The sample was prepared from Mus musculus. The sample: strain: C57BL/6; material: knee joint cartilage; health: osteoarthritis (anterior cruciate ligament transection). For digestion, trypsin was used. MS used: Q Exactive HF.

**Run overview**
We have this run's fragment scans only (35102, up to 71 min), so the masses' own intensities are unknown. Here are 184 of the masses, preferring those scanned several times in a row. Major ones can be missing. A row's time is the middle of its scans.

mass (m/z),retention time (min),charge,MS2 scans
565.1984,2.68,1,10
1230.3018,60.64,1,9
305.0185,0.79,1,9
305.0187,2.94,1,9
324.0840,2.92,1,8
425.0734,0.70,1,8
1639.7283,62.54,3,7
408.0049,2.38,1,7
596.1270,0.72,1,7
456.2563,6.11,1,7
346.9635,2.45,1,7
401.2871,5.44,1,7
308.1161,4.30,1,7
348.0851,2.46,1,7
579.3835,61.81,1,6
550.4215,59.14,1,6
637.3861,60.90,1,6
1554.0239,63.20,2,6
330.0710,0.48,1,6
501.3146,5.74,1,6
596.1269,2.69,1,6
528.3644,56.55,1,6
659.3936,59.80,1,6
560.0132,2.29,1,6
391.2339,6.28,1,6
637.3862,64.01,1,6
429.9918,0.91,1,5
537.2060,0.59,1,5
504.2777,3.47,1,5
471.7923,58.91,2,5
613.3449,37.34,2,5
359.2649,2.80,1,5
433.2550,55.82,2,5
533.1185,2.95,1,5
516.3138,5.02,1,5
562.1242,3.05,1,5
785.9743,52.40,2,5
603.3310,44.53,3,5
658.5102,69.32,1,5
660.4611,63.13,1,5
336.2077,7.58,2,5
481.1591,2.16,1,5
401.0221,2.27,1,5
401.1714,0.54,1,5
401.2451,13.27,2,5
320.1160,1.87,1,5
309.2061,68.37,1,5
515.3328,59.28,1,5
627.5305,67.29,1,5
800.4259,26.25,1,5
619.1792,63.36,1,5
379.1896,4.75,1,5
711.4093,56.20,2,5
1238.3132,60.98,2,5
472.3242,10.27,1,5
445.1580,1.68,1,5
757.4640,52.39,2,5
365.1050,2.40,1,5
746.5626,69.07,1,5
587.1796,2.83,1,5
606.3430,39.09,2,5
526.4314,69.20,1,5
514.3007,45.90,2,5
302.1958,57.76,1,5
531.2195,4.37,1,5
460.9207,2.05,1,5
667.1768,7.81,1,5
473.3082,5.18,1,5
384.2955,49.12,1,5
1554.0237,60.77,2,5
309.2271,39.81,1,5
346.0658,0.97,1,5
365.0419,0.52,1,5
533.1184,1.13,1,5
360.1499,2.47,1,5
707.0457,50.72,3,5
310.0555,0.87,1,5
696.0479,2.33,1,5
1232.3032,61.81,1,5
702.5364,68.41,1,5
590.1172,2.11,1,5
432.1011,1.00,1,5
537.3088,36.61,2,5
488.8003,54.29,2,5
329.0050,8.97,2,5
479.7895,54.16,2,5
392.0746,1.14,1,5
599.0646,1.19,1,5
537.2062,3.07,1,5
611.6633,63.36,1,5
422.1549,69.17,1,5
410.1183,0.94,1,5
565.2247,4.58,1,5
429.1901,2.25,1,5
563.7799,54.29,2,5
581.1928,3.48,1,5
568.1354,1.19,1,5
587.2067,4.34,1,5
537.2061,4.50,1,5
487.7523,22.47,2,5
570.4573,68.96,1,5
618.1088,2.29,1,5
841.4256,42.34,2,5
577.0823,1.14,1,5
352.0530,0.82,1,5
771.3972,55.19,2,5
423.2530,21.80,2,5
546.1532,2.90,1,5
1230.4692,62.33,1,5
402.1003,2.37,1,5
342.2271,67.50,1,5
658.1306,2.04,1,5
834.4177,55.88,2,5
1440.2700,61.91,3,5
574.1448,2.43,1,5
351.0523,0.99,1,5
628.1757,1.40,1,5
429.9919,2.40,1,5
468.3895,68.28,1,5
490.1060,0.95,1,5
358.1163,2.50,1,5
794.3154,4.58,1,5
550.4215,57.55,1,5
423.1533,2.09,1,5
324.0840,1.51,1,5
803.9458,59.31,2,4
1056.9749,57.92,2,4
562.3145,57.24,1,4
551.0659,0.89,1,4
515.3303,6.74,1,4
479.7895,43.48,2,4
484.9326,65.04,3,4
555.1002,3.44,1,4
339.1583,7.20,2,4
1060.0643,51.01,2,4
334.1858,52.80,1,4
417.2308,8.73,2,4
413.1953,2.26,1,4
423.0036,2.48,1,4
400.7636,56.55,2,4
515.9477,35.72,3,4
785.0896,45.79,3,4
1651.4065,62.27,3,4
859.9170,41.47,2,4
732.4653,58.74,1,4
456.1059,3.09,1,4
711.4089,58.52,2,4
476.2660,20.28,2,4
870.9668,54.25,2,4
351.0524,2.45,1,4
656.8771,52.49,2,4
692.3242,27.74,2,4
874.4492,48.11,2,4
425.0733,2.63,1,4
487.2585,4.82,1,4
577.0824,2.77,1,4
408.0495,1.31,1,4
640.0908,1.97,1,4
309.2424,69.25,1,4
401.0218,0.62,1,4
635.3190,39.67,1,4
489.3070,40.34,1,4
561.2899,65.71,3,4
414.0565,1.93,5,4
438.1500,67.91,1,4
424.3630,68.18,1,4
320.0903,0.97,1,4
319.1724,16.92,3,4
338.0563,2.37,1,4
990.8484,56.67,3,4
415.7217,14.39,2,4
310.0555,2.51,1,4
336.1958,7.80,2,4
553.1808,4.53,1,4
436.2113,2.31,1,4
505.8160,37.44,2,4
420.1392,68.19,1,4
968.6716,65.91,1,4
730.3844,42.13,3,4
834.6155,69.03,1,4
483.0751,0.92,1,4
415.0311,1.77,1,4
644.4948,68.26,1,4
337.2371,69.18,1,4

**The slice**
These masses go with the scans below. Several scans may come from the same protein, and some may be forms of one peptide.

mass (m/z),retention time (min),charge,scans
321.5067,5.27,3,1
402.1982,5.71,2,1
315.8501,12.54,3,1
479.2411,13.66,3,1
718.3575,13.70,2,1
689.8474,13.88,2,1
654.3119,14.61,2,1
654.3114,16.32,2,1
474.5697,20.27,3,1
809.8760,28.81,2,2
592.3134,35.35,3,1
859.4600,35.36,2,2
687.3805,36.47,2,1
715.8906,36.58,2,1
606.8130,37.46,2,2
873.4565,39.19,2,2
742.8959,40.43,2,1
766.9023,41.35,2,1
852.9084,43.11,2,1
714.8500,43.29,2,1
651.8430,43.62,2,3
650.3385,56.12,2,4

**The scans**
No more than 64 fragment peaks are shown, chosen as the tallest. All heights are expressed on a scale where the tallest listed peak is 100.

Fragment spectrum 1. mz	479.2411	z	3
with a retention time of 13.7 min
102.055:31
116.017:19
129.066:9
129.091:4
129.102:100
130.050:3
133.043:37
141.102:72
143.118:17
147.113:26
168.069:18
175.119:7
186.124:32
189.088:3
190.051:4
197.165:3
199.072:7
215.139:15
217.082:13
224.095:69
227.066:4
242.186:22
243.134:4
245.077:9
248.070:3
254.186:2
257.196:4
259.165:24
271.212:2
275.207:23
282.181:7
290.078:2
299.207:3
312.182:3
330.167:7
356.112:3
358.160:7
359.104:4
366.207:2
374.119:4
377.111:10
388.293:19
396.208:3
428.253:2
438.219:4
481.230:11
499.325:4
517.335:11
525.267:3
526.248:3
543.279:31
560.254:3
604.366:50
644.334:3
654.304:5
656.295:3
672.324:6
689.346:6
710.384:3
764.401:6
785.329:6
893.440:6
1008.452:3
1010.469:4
Peak identities: 102.06 -> imm. E, 129.10 -> y1-H2O+, 133.04 -> imm. C(cam), 141.10 -> b2-H2O++, 147.11 -> y1+, 186.12 -> b1+, 257.20 -> y2-H2O+, 271.21 -> a2+, 275.21 -> y2+, 282.18 -> b2-NH3+, 299.21 -> b2+, 330.17 -> int(SEL), 356.11 -> int(EDE-H2O), 358.16 -> int(LED), 359.10 -> int(EC[Carbamidomethyl]S-H2O), 374.12 -> int(EDE), 377.11 -> int(EC[Carbamidomethyl]S), 388.29 -> y3+, 428.25 -> b3+, 438.22 -> y7-H2O++, 499.33 -> y4-H2O+, 517.34 -> y4+, 525.27 -> b4-H2O+, 526.25 -> b4-NH3+, 543.28 -> b4+, 560.25 -> y9-H2O++, 604.37 -> y5+, 654.30 -> b5-H2O+, 672.32 -> b5+, 764.40 -> y6+, 893.44 -> y7+, 1008.45 -> y8+
Proposed sequence: [Carbamidomethyl]-KLEDEC[Carbamidomethyl]SELKK, 75%; none of these, 25%
From: Myosin-4 (Myh4, Q5SX39) (or a close relative), if the peptide is right

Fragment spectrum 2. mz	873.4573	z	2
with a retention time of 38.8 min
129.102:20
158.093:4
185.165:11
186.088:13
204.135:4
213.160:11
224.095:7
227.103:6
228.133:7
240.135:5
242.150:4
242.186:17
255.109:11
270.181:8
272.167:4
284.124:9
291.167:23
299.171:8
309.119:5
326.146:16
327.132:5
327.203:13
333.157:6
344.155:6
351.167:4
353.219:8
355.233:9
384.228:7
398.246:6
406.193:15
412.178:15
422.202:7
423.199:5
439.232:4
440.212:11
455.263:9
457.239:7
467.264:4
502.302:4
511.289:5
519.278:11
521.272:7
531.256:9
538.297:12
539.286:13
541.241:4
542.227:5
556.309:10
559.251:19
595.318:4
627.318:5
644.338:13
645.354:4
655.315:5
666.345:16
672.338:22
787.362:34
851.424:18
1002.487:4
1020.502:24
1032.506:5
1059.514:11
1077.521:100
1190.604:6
Peak identities: no assignments
Proposed sequence: unassigned

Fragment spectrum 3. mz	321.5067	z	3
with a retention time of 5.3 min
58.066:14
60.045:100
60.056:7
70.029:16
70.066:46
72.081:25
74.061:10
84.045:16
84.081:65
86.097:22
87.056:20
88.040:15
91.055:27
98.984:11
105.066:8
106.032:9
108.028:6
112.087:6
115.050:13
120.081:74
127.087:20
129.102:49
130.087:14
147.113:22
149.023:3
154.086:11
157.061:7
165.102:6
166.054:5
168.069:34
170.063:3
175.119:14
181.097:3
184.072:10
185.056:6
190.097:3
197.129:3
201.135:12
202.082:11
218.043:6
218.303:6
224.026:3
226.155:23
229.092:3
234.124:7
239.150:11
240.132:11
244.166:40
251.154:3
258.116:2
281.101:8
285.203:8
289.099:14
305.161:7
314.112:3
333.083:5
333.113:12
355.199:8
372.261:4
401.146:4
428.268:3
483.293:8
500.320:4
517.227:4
Peak identities: 60.05 -> a1+, 70.07 -> imm. P, 74.06 -> y1++, 84.05 -> imm. Q-NH3, 84.08 -> imm. K-NH3, 87.06 -> imm. N, 120.08 -> imm. F, 129.10 -> y1-H2O+, 130.09 -> y1-NH3+, 147.11 -> y1+, 184.07 -> b2-H2O+, 185.06 -> b2-NH3+, 202.08 -> b2+, 226.16 -> y2-H2O+, 244.17 -> y2+, 372.26 -> y3+, 483.29 -> y4-NH3+, 500.32 -> y4+
Proposed sequence: SNNFQKPK, 98%
From: Myosin-4 (Myh4, Q5SX39) (or a close relative)

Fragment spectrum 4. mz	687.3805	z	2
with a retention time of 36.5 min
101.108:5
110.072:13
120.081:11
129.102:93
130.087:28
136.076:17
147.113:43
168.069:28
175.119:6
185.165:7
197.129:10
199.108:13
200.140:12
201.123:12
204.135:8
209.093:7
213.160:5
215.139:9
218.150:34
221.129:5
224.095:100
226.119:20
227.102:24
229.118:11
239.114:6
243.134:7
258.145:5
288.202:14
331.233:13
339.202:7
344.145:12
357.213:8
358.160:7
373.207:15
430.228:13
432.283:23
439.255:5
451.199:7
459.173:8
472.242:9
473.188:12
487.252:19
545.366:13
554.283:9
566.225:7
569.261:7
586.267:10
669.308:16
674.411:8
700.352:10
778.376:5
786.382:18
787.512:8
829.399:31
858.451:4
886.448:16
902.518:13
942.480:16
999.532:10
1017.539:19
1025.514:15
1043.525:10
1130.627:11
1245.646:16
Peak identities: 101.11 -> a1+, 129.10 -> y1-H2O+, 130.09 -> y1-NH3+, 147.11 -> y1+, 197.13 -> int(LT-H2O), 200.14 -> y2-H2O+, 201.12 -> y2-NH3+, 215.14 -> int(LT), 218.15 -> y2+, 226.12 -> b2-H2O+, 227.10 -> b2-NH3+, 229.12 -> int(DI), 243.13 -> int(LE), 331.23 -> y3+, 339.20 -> b3-H2O+, 344.15 -> int(DID), 357.21 -> b3+, 358.16 -> int(DLE), 432.28 -> y4+, 459.17 -> int(DIDD), 472.24 -> b4+, 473.19 -> int(DDLE), 545.37 -> y5+, 569.26 -> b5-H2O+, 674.41 -> y6+, 700.35 -> b6+, 829.40 -> b7+, 902.52 -> y8+, 942.48 -> b8+, 999.53 -> y9-H2O+, 1017.54 -> y9+, 1025.51 -> b9-H2O+, 1043.53 -> b9+, 1130.63 -> y10+, 1245.65 -> y11+
Proposed sequence: KDIDDLELTLAK, 99%
From: Myosin-4 (Myh4, Q5SX39) (or a close relative)

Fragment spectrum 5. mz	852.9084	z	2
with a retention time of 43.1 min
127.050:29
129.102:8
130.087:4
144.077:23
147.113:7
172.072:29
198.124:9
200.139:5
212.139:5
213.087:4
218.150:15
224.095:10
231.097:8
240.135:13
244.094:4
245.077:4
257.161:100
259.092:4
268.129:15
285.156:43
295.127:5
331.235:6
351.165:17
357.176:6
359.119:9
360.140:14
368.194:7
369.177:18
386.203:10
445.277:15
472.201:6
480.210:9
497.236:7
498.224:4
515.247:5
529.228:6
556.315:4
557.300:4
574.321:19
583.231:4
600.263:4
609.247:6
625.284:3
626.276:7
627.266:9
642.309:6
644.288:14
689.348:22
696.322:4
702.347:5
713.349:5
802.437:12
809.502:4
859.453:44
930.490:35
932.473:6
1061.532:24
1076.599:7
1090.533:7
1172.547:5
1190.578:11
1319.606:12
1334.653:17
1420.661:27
Peak identities: 129.10 -> y1-H2O+, 130.09 -> y1-NH3+, 144.08 -> a1+, 147.11 -> y1+, 172.07 -> b1+, 200.14 -> y2-H2O+, 213.09 -> int(TE-H2O), 218.15 -> y2+, 231.10 -> int(TE), 244.09 -> int(EN), 245.08 -> int(DE), 257.16 -> a2+, 259.09 -> int(EE), 268.13 -> b2-NH3+, 285.16 -> b2+, 331.24 -> y3+, 357.18 -> int(ENI), 359.12 -> int(DEN), 360.14 -> int(TEE), 368.19 -> b3-H2O+, 369.18 -> b3-NH3+, 386.20 -> b3+, 445.28 -> y4+, 472.20 -> int(LDEN), 497.24 -> b4-H2O+, 498.22 -> b4-NH3+, 515.25 -> b4+, 574.32 -> y5+, 626.28 -> b5-H2O+, 627.27 -> b5-NH3+, 644.29 -> b5+, 689.35 -> y6+, 802.44 -> y7+, 859.45 -> y8+, 930.49 -> y9+, 1061.53 -> y10+, 1190.58 -> y11+, 1319.61 -> y12+, 1420.66 -> y13+
Proposed sequence: [Carbamidomethyl]-NLTEEMAGLDENIAK, 80%; none of these, 20%
From: Myosin-4 (Myh4, Q5SX39) (or a close relative), if the peptide is right

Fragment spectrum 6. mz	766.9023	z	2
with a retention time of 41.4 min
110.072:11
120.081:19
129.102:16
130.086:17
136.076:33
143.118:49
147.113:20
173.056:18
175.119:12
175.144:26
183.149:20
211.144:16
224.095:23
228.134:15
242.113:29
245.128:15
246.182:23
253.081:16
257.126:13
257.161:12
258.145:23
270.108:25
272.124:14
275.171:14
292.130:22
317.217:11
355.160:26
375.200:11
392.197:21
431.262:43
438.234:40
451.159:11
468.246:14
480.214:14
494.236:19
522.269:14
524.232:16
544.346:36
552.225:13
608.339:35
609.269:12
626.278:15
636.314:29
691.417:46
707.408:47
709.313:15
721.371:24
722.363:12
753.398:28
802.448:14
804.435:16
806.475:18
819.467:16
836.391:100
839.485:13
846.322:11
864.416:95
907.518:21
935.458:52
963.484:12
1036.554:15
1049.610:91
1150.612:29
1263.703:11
Peak identities: 129.10 -> y1-H2O+, 130.09 -> y1-NH3+, 136.08 -> imm. Y, 147.11 -> y1+, 173.06 -> b1+, 242.11 -> a2+, 257.16 -> y2-H2O+, 258.15 -> y2-NH3+, 270.11 -> b2+, 275.17 -> y2+, 438.23 -> y3+, 608.34 -> y5+, 626.28 -> b5+, 707.41 -> y6+, 709.31 -> b6-H2O+, 806.48 -> y7+, 907.52 -> y8+, 1150.61 -> y10+, 1263.70 -> y11+
Proposed sequence: [Carbamidomethyl]-DPLNETVVGLYQK, 80%; D[Carbamidomethyl]PLNETVVGLYQK, 5%; none of these, 15%
Same sequence; the site is what is uncertain.
From: Myosin-4 (Myh4, Q5SX39) (or a close relative)

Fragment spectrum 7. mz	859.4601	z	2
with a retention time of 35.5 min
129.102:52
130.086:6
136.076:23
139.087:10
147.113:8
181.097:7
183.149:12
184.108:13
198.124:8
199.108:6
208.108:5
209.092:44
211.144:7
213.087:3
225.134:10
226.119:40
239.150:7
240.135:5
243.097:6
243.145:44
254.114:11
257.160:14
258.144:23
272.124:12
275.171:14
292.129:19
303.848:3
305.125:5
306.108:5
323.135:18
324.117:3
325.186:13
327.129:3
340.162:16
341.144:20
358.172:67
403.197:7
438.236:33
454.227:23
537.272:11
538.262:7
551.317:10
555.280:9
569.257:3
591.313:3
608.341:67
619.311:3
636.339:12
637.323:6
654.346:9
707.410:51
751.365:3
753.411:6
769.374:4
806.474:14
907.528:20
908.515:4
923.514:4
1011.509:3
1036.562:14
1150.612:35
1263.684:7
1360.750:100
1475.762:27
Peak identities: 129.10 -> y1-H2O+, 130.09 -> y1-NH3+, 136.08 -> imm. Y, 147.11 -> y1+, 183.15 -> int(PL-CO), 211.14 -> int(PL), 213.09 -> int(DP), 225.13 -> b2-H2O+, 226.12 -> b2-NH3+, 243.15 -> b2+, 257.16 -> y2-H2O+, 258.14 -> y2-NH3+, 275.17 -> y2+, 292.13 -> int(YQ), 325.19 -> int(PLN), 340.16 -> b3-H2O+, 341.14 -> b3-NH3+, 358.17 -> b3+, 438.24 -> y3+, 454.23 -> int(PLNE), 551.32 -> y4+, 555.28 -> int(PLNET), 591.31 -> y5-NH3+, 608.34 -> y5+, 654.35 -> int(PLNETV), 707.41 -> y6+, 806.47 -> y7+, 907.53 -> y8+, 1011.51 -> b9+, 1036.56 -> y9+, 1150.61 -> y10+, 1263.68 -> y11+, 1360.75 -> y12+, 1475.76 -> y13+
Proposed sequence: NKDPLNETVVGLYQK, 99%
From: Myosin-4 (Myh4, Q5SX39) (or a close relative)

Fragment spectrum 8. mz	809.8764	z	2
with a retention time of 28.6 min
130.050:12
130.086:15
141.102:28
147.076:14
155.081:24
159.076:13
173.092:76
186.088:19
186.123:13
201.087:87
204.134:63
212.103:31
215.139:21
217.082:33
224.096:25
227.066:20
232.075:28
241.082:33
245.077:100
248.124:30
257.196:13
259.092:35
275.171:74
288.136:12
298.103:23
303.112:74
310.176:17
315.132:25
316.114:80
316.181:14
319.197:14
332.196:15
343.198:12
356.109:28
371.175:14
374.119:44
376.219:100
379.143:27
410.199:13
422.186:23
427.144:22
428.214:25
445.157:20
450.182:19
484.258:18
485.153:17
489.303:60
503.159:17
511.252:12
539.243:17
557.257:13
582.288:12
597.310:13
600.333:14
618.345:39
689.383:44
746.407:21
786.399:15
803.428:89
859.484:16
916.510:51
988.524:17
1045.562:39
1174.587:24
Peak identities: no assignments
Proposed sequence: none found

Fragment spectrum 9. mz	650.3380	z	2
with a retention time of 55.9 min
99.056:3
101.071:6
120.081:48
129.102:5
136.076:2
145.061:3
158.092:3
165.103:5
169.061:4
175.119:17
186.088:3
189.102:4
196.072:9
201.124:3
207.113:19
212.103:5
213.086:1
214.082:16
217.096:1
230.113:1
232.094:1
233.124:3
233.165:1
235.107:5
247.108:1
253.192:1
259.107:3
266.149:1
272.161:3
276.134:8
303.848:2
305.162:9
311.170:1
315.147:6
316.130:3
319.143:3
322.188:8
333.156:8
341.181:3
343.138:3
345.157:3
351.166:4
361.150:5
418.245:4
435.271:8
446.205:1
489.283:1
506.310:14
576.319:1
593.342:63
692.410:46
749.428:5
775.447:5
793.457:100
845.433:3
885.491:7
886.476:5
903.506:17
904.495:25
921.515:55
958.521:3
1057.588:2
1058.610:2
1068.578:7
Peak identities: 101.07 -> imm. Q, 120.08 -> imm. F, 145.06 -> b2+, 158.09 -> y1-NH3+, 175.12 -> y1+, 201.12 -> int(TV), 207.11 -> int(SF-CO), 212.10 -> int(QT-H2O), 214.08 -> b3-H2O+, 217.10 -> int(SF-H2O), 230.11 -> int(QT), 232.09 -> b3+, 235.11 -> int(SF), 272.16 -> int(SAL), 276.13 -> int(FQ), 305.16 -> y2-NH3+, 322.19 -> y2+, 361.15 -> b4-H2O+, 418.25 -> y3-NH3+, 435.27 -> y3+, 489.28 -> y4-NH3+, 506.31 -> y4+, 576.32 -> y5-NH3+, 593.34 -> y5+, 692.41 -> y6+, 775.45 -> y7-H2O+, 793.46 -> y7+, 903.51 -> y8-H2O+, 904.50 -> y8-NH3+, 921.52 -> y8+, 1068.58 -> y9+
Proposed sequence: GSSFQTVSALFR, 99%
From: Myosin-4 (Myh4, Q5SX39) (or a close relative)

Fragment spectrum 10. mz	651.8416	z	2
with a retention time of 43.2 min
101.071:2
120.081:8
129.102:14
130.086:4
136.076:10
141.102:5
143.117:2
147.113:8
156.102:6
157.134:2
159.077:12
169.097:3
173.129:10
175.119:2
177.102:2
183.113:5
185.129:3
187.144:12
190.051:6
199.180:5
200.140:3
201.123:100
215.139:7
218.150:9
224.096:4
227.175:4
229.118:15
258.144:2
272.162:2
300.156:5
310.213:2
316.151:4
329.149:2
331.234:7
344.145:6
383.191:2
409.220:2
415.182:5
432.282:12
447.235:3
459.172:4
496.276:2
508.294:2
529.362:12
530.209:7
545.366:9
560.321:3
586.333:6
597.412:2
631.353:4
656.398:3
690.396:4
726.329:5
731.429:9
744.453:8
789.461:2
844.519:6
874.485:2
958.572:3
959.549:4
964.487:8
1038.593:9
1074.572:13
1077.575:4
Relative to scan 4, the neutral mass is about 71.08 Da lighter. The peaks in common include that scan's y1+, y2+, y3+, y4+ and y5+.
Peak identities: 129.10 -> y1-H2O+, 130.09 -> y1-NH3+, 147.11 -> y1+, 157.13 -> int(LA-CO), 185.13 -> int(LA), 187.14 -> int(LT-CO), 200.14 -> y2-H2O+, 201.12 -> a2+, 215.14 -> int(LT), 218.15 -> y2+, 229.12 -> b2+, 272.16 -> int(LE[Carbamidomethyl]-CO), 300.16 -> int(LE[Carbamidomethyl]), 316.15 -> a3+, 331.23 -> y3+, 344.15 -> b3+, 415.18 -> int(DLE[Carbamidomethyl]), 432.28 -> y4+, 459.17 -> b4+, 530.21 -> int(DDLE[Carbamidomethyl]), 545.37 -> y5+, 731.43 -> y6+, 844.52 -> y7+, 959.55 -> y8+, 1074.57 -> y9+
Proposed sequence: DIDDLE[Carbamidomethyl]LTLAK, 90%
From: Myosin-4 (Myh4, Q5SX39) (or a close relative)

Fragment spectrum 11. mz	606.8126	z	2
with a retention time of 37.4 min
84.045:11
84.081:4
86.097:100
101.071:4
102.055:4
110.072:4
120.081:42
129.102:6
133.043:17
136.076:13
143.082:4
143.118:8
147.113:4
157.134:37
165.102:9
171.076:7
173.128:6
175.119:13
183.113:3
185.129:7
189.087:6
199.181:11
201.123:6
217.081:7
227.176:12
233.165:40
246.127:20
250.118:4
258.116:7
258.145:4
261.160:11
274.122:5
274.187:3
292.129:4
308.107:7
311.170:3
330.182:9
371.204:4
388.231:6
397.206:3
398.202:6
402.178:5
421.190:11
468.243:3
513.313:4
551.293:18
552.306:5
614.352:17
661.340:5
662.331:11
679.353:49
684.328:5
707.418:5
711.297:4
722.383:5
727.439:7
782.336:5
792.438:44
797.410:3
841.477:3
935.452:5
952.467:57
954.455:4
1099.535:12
Peak identities: 84.05 -> imm. Q-NH3, 86.10 -> imm. L/I, 101.07 -> imm. Q, 120.08 -> imm. F, 133.04 -> imm. C(cam), 136.08 -> imm. Y, 175.12 -> y1+, 233.17 -> a2+, 246.13 -> int(C[Carbamidomethyl]I-CO), 261.16 -> b2+, 274.12 -> int(C[Carbamidomethyl]I), 274.19 -> y2+, 292.13 -> int(QY), 308.11 -> int(FC[Carbamidomethyl]), 371.20 -> y3-NH3+, 388.23 -> y3+, 402.18 -> int(C[Carbamidomethyl]IQ), 421.19 -> b3+, 551.29 -> y4+, 662.33 -> b5+, 679.35 -> y5+, 792.44 -> y6+, 952.47 -> y7+, 1099.54 -> y8+
Proposed sequence: IFC[Carbamidomethyl]IQYNVR, 99%
From: Myosin-4 (Myh4, Q5SX39) (or a close relative)

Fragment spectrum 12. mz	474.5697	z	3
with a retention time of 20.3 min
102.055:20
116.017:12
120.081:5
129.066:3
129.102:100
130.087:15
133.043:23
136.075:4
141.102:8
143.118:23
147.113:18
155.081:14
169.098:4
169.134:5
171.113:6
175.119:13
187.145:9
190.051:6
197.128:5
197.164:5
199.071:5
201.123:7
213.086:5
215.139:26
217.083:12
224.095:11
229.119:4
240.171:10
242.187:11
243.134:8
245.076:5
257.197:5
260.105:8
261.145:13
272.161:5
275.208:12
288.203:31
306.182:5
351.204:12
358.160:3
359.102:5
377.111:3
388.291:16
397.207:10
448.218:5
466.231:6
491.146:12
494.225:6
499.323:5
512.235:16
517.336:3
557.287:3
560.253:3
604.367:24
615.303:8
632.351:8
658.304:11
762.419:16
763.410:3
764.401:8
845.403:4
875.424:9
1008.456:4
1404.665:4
Peak identities: 102.06 -> imm. E, 129.10 -> y1-H2O+, 130.09 -> y1-NH3+, 133.04 -> imm. C(cam), 147.11 -> y1+, 257.20 -> a2+, 275.21 -> y2+, 358.16 -> int(LED), 359.10 -> int(EC[Carbamidomethyl]S-H2O), 377.11 -> int(EC[Carbamidomethyl]S), 388.29 -> y3+, 397.21 -> b3-NH3+, 499.32 -> y4-H2O+, 512.24 -> b4-NH3+, 517.34 -> y4+, 560.25 -> y9-H2O++, 604.37 -> y5+, 658.30 -> b5+, 764.40 -> y6+, 875.42 -> y7-H2O+
Proposed sequence: [Carbamyl]-KLEDEC[Carbamidomethyl]SELKK, 80%; none of these, 20%
From: Myosin-4 (Myh4, Q5SX39) (or a close relative), if the peptide is right

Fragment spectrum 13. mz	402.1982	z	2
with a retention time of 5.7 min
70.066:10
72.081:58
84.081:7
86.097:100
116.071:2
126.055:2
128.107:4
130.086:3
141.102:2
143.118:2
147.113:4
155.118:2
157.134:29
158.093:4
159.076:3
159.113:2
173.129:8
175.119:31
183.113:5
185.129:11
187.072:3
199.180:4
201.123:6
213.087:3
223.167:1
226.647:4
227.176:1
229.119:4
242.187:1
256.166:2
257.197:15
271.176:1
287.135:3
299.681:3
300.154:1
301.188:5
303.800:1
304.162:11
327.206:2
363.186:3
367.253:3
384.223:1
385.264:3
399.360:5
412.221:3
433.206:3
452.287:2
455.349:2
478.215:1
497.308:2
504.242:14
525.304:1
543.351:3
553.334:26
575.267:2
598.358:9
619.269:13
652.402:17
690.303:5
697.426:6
Peak identities: 86.10 -> imm. L/I, 157.13 -> a2+, 158.09 -> y1-NH3+, 159.08 -> int(AD-CO), 175.12 -> y1+, 185.13 -> b2+, 187.07 -> int(AD), 287.14 -> y2-NH3+, 300.15 -> b3+, 304.16 -> y2+, 433.21 -> y3+, 504.24 -> y4+, 619.27 -> y5+, 690.30 -> y6+
Proposed sequence: LADAEER, 99%
From: Myosin-4 (Myh4, Q5SX39) (or a close relative)

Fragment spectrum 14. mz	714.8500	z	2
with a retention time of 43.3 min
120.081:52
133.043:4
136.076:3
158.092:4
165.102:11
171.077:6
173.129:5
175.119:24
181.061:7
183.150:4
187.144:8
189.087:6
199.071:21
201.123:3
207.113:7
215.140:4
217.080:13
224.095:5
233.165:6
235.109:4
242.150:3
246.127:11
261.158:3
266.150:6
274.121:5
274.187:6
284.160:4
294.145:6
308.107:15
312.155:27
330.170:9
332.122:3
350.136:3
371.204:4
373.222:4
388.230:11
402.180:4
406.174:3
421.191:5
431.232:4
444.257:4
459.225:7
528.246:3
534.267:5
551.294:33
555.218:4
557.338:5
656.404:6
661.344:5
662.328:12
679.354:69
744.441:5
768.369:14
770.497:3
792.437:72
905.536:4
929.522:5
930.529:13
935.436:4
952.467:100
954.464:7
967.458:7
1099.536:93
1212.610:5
Compared with scan 11, the neutral mass is about 216.07 Da heavier. The peaks in common include scan 11's y1+, y2+, y3+, y4+, y5+, y6+, y7+ and y8+.
Peak identities: 120.08 -> imm. F, 133.04 -> imm. C(cam), 136.08 -> imm. Y, 158.09 -> y1-NH3+, 173.13 -> int(SI-CO), 175.12 -> y1+, 189.09 -> a2+, 199.07 -> b2-H2O+, 201.12 -> int(SI), 217.08 -> b2+, 233.17 -> int(IF-CO), 242.15 -> int(IQ), 246.13 -> int(C[Carbamidomethyl]I-CO), 261.16 -> int(IF), 274.12 -> int(C[Carbamidomethyl]I), 274.19 -> y2+, 308.11 -> int(FC[Carbamidomethyl]), 312.16 -> b3-H2O+, 371.20 -> y3-NH3+, 388.23 -> y3+, 402.18 -> int(C[Carbamidomethyl]IQ), 406.17 -> int(QYN), 421.19 -> int(IFC[Carbamidomethyl]), 459.23 -> b4-H2O+, 534.27 -> y4-NH3+, 551.29 -> y4+, 662.33 -> y5-NH3+, 679.35 -> y5+, 792.44 -> y6+, 935.44 -> y7-NH3+, 952.47 -> y7+, 1099.54 -> y8+, 1212.61 -> y9+
Proposed sequence: ESIFC[Carbamidomethyl]IQYNVR, 99%
From: Myosin-4 (Myh4, Q5SX39) (or a close relative)

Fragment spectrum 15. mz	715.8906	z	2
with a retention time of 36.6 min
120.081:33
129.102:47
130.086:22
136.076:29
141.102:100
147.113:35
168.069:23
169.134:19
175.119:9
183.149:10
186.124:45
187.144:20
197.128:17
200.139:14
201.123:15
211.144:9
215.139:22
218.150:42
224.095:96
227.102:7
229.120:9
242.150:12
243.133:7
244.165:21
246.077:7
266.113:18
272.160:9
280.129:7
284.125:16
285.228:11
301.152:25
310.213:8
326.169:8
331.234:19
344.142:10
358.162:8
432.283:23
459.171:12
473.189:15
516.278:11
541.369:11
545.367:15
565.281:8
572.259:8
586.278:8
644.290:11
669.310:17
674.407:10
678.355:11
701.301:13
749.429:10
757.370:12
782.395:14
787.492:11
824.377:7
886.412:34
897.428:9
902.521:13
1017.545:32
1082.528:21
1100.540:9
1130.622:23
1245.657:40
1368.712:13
Compared with scan 4, this peptide measures about 57.02 Da heavier. The peaks in common include that scan's y3+, y4+, y5+, y6+, y8+, y9+, y10+ and y11+. Shifted by that mass: that scan's b6+ to 757.37, b7+ to 886.41, b9+ to 1100.54.
Peak identities: 129.10 -> y1-H2O+, 130.09 -> y1-NH3+, 147.11 -> y1+, 186.12 -> b1+, 200.14 -> y2-H2O+, 201.12 -> y2-NH3+, 218.15 -> y2+, 284.13 -> b2-NH3+, 301.15 -> b2+, 331.23 -> y3+, 344.14 -> int(DID), 358.16 -> int(DLE), 432.28 -> y4+, 459.17 -> int(DIDD), 473.19 -> int(DDLE), 545.37 -> y5+, 644.29 -> b5+, 674.41 -> y6+, 757.37 -> b6+, 787.49 -> y7+, 886.41 -> b7+, 902.52 -> y8+, 1017.55 -> y9+, 1082.53 -> b9-H2O+, 1100.54 -> b9+, 1130.62 -> y10+, 1245.66 -> y11+
Proposed sequence: [Carbamidomethyl]-KDIDDLELTLAK, 90%
From: Myosin-4 (Myh4, Q5SX39) (or a close relative)

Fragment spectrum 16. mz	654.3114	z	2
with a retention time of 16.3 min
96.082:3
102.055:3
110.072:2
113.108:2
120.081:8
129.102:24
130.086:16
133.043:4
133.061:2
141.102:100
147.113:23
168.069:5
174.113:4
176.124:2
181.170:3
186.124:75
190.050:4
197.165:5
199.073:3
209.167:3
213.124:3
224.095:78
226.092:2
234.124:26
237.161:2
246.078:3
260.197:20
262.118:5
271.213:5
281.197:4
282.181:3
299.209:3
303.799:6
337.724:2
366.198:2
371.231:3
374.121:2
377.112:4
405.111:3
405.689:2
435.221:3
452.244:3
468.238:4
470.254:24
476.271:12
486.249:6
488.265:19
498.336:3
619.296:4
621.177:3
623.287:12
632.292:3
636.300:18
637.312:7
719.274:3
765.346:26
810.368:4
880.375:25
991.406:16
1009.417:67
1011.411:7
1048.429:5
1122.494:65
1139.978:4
Peak identities: 102.06 -> imm. E, 129.10 -> y1-H2O+, 130.09 -> y1-NH3+, 133.04 -> imm. C(cam), 147.11 -> y1+, 186.12 -> b1+, 260.20 -> y2+, 271.21 -> a2+, 281.20 -> b2-H2O+, 282.18 -> b2-NH3+, 299.21 -> b2+, 371.23 -> y3-H2O+, 374.12 -> int(EDE), 377.11 -> int(EC[Carbamidomethyl]S), 405.11 -> int(DEC[Carbamidomethyl]), 476.27 -> y4+, 636.30 -> y5+, 765.35 -> y6+, 880.38 -> y7+, 991.41 -> y8-H2O+, 1009.42 -> y8+, 1048.43 -> b8+, 1122.49 -> y9+
Proposed sequence: [Carbamidomethyl]-KLEDEC[Carbamidomethyl]SELK, 85%; none of these, 15%
From: Myosin-4 (Myh4, Q5SX39) (or a close relative)

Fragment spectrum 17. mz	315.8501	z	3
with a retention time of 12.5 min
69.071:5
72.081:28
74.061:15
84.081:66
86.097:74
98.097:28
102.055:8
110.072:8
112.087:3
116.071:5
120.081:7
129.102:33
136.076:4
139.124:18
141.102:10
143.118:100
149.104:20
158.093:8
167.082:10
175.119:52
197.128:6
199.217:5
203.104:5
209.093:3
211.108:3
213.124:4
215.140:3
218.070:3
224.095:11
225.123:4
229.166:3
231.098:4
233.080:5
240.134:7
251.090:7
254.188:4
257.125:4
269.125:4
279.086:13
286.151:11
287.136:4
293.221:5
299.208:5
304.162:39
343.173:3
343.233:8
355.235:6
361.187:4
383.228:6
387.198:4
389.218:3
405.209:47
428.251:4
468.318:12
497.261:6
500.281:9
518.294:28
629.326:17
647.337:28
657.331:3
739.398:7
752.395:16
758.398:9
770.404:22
Peak identities: 74.06 -> imm. T, 84.08 -> imm. K-NH3, 86.10 -> imm. L/I, 102.06 -> imm. E, 112.09 -> imm. R-NH3, 141.10 -> b2-H2O++, 143.12 -> a1+, 158.09 -> y1-NH3+, 175.12 -> y1+, 197.13 -> int(LT-H2O), 203.10 -> int(TE-CO), 215.14 -> int(LT), 231.10 -> int(TE), 286.15 -> y2-H2O+, 287.14 -> y2-NH3+, 299.21 -> b2+, 304.16 -> y2+, 387.20 -> y3-H2O+, 405.21 -> y3+, 428.25 -> b3+, 500.28 -> y4-H2O+, 518.29 -> y4+, 629.33 -> y5-H2O+, 647.34 -> y5+, 758.40 -> y6-NH3+
Proposed sequence: [Carbamidomethyl]-IKELTER, 75%; none of these, 25%
From: Myosin-4 (Myh4, Q5SX39), if the peptide is right

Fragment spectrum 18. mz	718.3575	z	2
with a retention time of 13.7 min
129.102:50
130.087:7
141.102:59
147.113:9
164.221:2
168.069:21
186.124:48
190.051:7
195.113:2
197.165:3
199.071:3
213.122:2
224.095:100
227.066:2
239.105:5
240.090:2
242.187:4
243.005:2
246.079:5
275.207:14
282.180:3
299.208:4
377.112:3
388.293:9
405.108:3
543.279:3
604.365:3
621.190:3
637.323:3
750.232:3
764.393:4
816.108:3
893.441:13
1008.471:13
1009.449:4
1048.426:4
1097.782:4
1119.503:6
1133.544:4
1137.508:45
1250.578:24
Compared with scan 16, the neutral mass is about 128.09 Da heavier. Recurring here: scan 16's b1+, b2+, b8+ and y1+. Shifted by that mass: that scan's y2+ to 388.29 (y3+ here), y4+ to 604.37 (y5+ here), y5+ to 764.39 (y6+ here), y6+ to 893.44 (y7+ here), y7+ to 1008.47 (y8+ here).
Peak identities: 129.10 -> y1-H2O+, 130.09 -> y1-NH3+, 147.11 -> y1+, 186.12 -> b1+, 242.19 -> int(LK), 275.21 -> y2+, 282.18 -> b2-NH3+, 299.21 -> b2+, 377.11 -> int(EC[Carbamidomethyl]S), 388.29 -> y3+, 405.11 -> int(DEC[Carbamidomethyl]), 543.28 -> b4+, 604.37 -> y5+, 764.39 -> y6+, 893.44 -> y7+, 1008.47 -> y8+, 1048.43 -> b8+, 1119.50 -> y9-H2O+, 1137.51 -> y9+, 1250.58 -> y10+
Proposed sequence: [Carbamidomethyl]-KLEDEC[Carbamidomethyl]SELKK, 80%; K[Carbamidomethyl]LEDEC[Carbamidomethyl]SELKK, 10%
Same sequence; the site is what is uncertain.
From: Myosin-4 (Myh4, Q5SX39) (or a close relative)

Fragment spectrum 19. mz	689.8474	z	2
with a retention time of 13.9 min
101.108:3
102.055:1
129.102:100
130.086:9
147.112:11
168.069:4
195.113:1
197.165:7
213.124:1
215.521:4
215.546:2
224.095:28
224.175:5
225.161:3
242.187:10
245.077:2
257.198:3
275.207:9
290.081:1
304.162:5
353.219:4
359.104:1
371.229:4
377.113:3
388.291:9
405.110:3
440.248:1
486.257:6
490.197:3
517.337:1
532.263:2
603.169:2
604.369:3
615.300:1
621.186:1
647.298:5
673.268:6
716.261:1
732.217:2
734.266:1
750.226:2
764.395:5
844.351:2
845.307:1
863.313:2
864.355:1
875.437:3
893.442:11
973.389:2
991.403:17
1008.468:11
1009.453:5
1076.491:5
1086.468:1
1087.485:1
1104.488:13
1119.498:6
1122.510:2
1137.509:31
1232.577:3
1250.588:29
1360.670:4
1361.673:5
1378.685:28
Peak identities: 101.11 -> a1+, 102.06 -> imm. E, 129.10 -> y1-H2O+, 130.09 -> y1-NH3+, 147.11 -> y1+, 224.18 -> b2-H2O+, 225.16 -> b2-NH3+, 242.19 -> b2+, 245.08 -> int(ED), 257.20 -> y2-H2O+, 275.21 -> y2+, 290.08 -> int(EC[Carbamidomethyl]), 353.22 -> b3-H2O+, 359.10 -> int(EC[Carbamidomethyl]S-H2O), 371.23 -> b3+, 377.11 -> int(EC[Carbamidomethyl]S), 388.29 -> y3+, 405.11 -> int(DEC[Carbamidomethyl]), 486.26 -> b4+, 490.20 -> int(C[Carbamidomethyl]SEL), 517.34 -> y4+, 604.37 -> y5+, 615.30 -> b5+, 764.40 -> y6+, 844.35 -> b7-H2O+, 875.44 -> y7-H2O+, 893.44 -> y7+, 973.39 -> b8-H2O+, 991.40 -> b8+, 1008.47 -> y8+, 1076.49 -> a9+, 1086.47 -> b9-H2O+, 1104.49 -> b9+, 1119.50 -> y9-H2O+, 1137.51 -> y9+, 1232.58 -> b10+, 1250.59 -> y10+, 1378.69 -> precursor+
Proposed sequence: KLEDEC[Carbamidomethyl]SELKK, 99%
From: Myosin-4 (Myh4, Q5SX39) (or a close relative)

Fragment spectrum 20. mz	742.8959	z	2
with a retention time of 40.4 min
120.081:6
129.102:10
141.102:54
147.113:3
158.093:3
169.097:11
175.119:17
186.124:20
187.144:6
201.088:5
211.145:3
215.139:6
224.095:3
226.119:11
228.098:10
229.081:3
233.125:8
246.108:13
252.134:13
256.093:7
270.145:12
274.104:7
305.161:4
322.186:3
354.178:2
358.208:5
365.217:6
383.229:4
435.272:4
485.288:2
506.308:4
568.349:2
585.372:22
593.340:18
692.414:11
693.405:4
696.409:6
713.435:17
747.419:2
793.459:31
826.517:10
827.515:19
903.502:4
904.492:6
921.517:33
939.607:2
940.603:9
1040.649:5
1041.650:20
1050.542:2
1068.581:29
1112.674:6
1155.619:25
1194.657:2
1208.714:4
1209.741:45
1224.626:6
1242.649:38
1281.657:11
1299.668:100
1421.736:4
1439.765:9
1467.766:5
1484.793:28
Compared with scan 9, this peptide measures about 185.12 Da heavier. Shared peaks include that scan's y2+, y3+, y4+, y5+, y6+, y7+, y8+ and y9+.
Peak identities: 120.08 -> imm. F, 158.09 -> y1-NH3+, 175.12 -> y1+, 186.12 -> b1+, 226.12 -> b2-NH3+, 305.16 -> y2-NH3+, 322.19 -> y2+, 435.27 -> y3+, 506.31 -> y4+, 593.34 -> y5+, 692.41 -> y6+, 793.46 -> y7+, 903.50 -> y8-H2O+, 904.49 -> y8-NH3+, 921.52 -> y8+, 1068.58 -> y9+, 1155.62 -> y10+, 1224.63 -> y11-H2O+, 1242.65 -> y11+, 1281.66 -> y12-H2O+, 1299.67 -> y12+, 1484.79 -> precursor+
Proposed sequence: [Carbamidomethyl]-KGSSFQTVSALFR, 90%
From: Myosin-4 (Myh4, Q5SX39) (or a close relative)

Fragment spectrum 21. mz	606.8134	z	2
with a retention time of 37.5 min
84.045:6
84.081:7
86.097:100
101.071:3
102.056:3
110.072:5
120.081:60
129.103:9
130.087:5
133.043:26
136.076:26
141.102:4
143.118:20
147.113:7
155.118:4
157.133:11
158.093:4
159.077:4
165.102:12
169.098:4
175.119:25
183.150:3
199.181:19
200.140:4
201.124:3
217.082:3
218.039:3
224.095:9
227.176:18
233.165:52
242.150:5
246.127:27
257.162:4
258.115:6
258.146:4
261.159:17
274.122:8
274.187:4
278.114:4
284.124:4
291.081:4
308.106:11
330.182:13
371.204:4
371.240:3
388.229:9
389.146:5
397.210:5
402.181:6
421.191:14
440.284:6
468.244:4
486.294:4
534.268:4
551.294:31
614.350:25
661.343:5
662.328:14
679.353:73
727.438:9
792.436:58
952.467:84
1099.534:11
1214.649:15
The same precursor as scan 11 and at about the same time. Recurring here: scan 11's y1+, y2+, y3+, y4+, y5+, y6+, y7+ and y8+.
Peak identities: 84.05 -> imm. Q-NH3, 86.10 -> imm. L/I, 101.07 -> imm. Q, 120.08 -> imm. F, 133.04 -> imm. C(cam), 136.08 -> imm. Y, 158.09 -> y1-NH3+, 175.12 -> y1+, 233.17 -> a2+, 242.15 -> int(IQ), 246.13 -> int(C[Carbamidomethyl]I-CO), 257.16 -> y2-NH3+, 261.16 -> b2+, 274.12 -> int(C[Carbamidomethyl]I), 274.19 -> y2+, 278.11 -> int(YN), 308.11 -> int(FC[Carbamidomethyl]), 371.20 -> y3-NH3+, 388.23 -> y3+, 402.18 -> int(C[Carbamidomethyl]IQ), 421.19 -> b3+, 551.29 -> y4+, 662.33 -> b5+, 679.35 -> y5+, 792.44 -> y6+, 952.47 -> y7+, 1099.53 -> y8+
Proposed sequence: IFC[Carbamidomethyl]IQYNVR, 99%
From: Myosin-4 (Myh4, Q5SX39) (or a close relative)

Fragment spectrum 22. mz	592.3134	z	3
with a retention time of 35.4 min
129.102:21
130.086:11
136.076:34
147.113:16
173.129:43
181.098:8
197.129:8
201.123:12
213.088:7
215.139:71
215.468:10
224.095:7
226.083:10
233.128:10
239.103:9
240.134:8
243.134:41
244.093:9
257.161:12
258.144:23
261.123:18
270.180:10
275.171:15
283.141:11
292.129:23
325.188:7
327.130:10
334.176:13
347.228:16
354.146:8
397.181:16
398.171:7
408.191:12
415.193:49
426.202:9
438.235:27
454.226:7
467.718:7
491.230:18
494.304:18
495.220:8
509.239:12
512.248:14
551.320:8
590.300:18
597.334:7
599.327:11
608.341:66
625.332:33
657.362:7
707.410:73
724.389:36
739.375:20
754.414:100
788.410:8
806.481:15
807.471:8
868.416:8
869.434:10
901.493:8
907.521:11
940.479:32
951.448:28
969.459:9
Compared with scan 7, this peptide measures about 57.01 Da heavier. Shared peaks include scan 7's y1+, y2+, y3+, y4+, y5+, y6+, y7+ and y8+. Shifted by that mass: scan 7's b3+ to 415.19.
Peak identities: 129.10 -> y1-H2O+, 130.09 -> y1-NH3+, 136.08 -> imm. Y, 147.11 -> y1+, 173.13 -> int(TV-CO), 201.12 -> int(TV), 213.09 -> int(DP), 226.08 -> int(NE-H2O), 244.09 -> int(NE), 257.16 -> y2-H2O+, 258.14 -> y2-NH3+, 270.18 -> int(VGL), 275.17 -> y2+, 283.14 -> b2-NH3+, 292.13 -> int(YQ), 325.19 -> int(PLN), 334.18 -> int(GLY), 397.18 -> b3-H2O+, 398.17 -> b3-NH3+, 415.19 -> b3+, 426.20 -> b7-NH3++, 438.24 -> y3+, 495.22 -> b4-NH3+, 512.25 -> b4+, 551.32 -> y4+, 597.33 -> a5+, 608.34 -> y5+, 625.33 -> b5+, 707.41 -> y6+, 739.38 -> b6+, 806.48 -> y7+, 868.42 -> b7+, 907.52 -> y8+, 951.45 -> b8-H2O+, 969.46 -> b8+
Proposed sequence: [Carbamidomethyl]-NKDPLNETVVGLYQK, 75%; none of these, 25%
From: Myosin-4 (Myh4, Q5SX39) (or a close relative), if the peptide is right

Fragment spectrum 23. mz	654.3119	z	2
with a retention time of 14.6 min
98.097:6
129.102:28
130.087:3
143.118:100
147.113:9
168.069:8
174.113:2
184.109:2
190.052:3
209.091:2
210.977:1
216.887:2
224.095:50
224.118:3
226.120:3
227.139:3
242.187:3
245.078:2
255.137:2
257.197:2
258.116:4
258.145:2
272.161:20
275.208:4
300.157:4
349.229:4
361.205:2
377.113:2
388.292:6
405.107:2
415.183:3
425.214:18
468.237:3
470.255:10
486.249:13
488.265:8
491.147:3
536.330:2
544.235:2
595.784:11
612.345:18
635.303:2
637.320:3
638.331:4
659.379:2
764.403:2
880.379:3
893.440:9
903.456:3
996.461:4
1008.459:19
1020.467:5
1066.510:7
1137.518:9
Compared with scan 19, this peptide measures about 71.07 Da lighter. Recurring here: that scan's y1+, y2+, y3+, y6+, y7+, y8+ and y9+. Moved by the same mass: scan 19's b3+ to 300.16 (b2+ here), b4+ to 415.18 (b3+ here), b5+ to 544.24 (b4+ here).
Peak identities: 129.10 -> y1-H2O+, 130.09 -> y1-NH3+, 143.12 -> a1+, 147.11 -> y1+, 242.19 -> int(LK), 245.08 -> int(ED), 257.20 -> y2-H2O+, 272.16 -> a2+, 275.21 -> y2+, 300.16 -> b2+, 377.11 -> int(EC[Carbamidomethyl]S), 388.29 -> y3+, 405.11 -> int(DEC[Carbamidomethyl]), 415.18 -> b3+, 544.24 -> b4+, 764.40 -> y6+, 893.44 -> y7+, 1008.46 -> y8+, 1137.52 -> y9+
Proposed sequence: [Carbamidomethyl]-LEDEC[Carbamidomethyl]SELKK, 90%
From: Myosin-4 (Myh4, Q5SX39) (or a close relative)

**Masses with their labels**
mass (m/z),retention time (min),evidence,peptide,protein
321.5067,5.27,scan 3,SNNFQKPK,Myh4 (or a close relative)
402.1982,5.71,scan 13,LADAEER,Myh4 (or a close relative)
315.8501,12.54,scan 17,[Carbamidomethyl]-IKELTER (uncertain),"Myh4, if the peptide is right"
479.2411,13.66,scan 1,[Carbamidomethyl]-KLEDEC[Carbamidomethyl]SELKK (uncertain),"Myh4 (or a close relative), if the peptide is right"
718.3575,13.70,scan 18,[Carbamidomethyl]-KLEDEC[Carbamidomethyl]SELKK (site uncertain),Myh4 (or a close relative)
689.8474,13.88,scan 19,KLEDEC[Carbamidomethyl]SELKK,Myh4 (or a close relative)
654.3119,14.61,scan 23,[Carbamidomethyl]-LEDEC[Carbamidomethyl]SELKK,Myh4 (or a close relative)
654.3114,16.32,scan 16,[Carbamidomethyl]-KLEDEC[Carbamidomethyl]SELK,Myh4 (or a close relative)
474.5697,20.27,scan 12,[Carbamyl]-KLEDEC[Carbamidomethyl]SELKK (uncertain),"Myh4 (or a close relative), if the peptide is right"
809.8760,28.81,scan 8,unassigned,-
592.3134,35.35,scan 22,[Carbamidomethyl]-NKDPLNETVVGLYQK (uncertain),"Myh4 (or a close relative), if the peptide is right"
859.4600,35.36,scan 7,NKDPLNETVVGLYQK,Myh4 (or a close relative)
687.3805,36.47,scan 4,KDIDDLELTLAK,Myh4 (or a close relative)
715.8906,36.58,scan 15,[Carbamidomethyl]-KDIDDLELTLAK,Myh4 (or a close relative)
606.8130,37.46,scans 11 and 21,IFC[Carbamidomethyl]IQYNVR,Myh4 (or a close relative)
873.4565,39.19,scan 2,unassigned,-
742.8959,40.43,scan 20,[Carbamidomethyl]-KGSSFQTVSALFR,Myh4 (or a close relative)
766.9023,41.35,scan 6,[Carbamidomethyl]-DPLNETVVGLYQK (site uncertain),Myh4 (or a close relative)
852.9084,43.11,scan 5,[Carbamidomethyl]-NLTEEMAGLDENIAK (uncertain),"Myh4 (or a close relative), if the peptide is right"
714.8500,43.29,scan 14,ESIFC[Carbamidomethyl]IQYNVR,Myh4 (or a close relative)
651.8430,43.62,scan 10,DIDDLE[Carbamidomethyl]LTLAK,Myh4 (or a close relative)
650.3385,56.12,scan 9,GSSFQTVSALFR,Myh4 (or a close relative)

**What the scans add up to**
- Scans 3, 4, 6, 7, 9, 10, 11, 13, 14, 15, 16, 18, 19, 20, 21 and 23: 13 peptides of Myosin-4 (Myh4, Q5SX39). These scans cover residues 563-570, 600-614, 644-656, 813-823, 902-908 and 946-967 of its 1939 residues. Each could also come from a close relative. Scans 1, 5, 12, 17 and 22 may belong here too.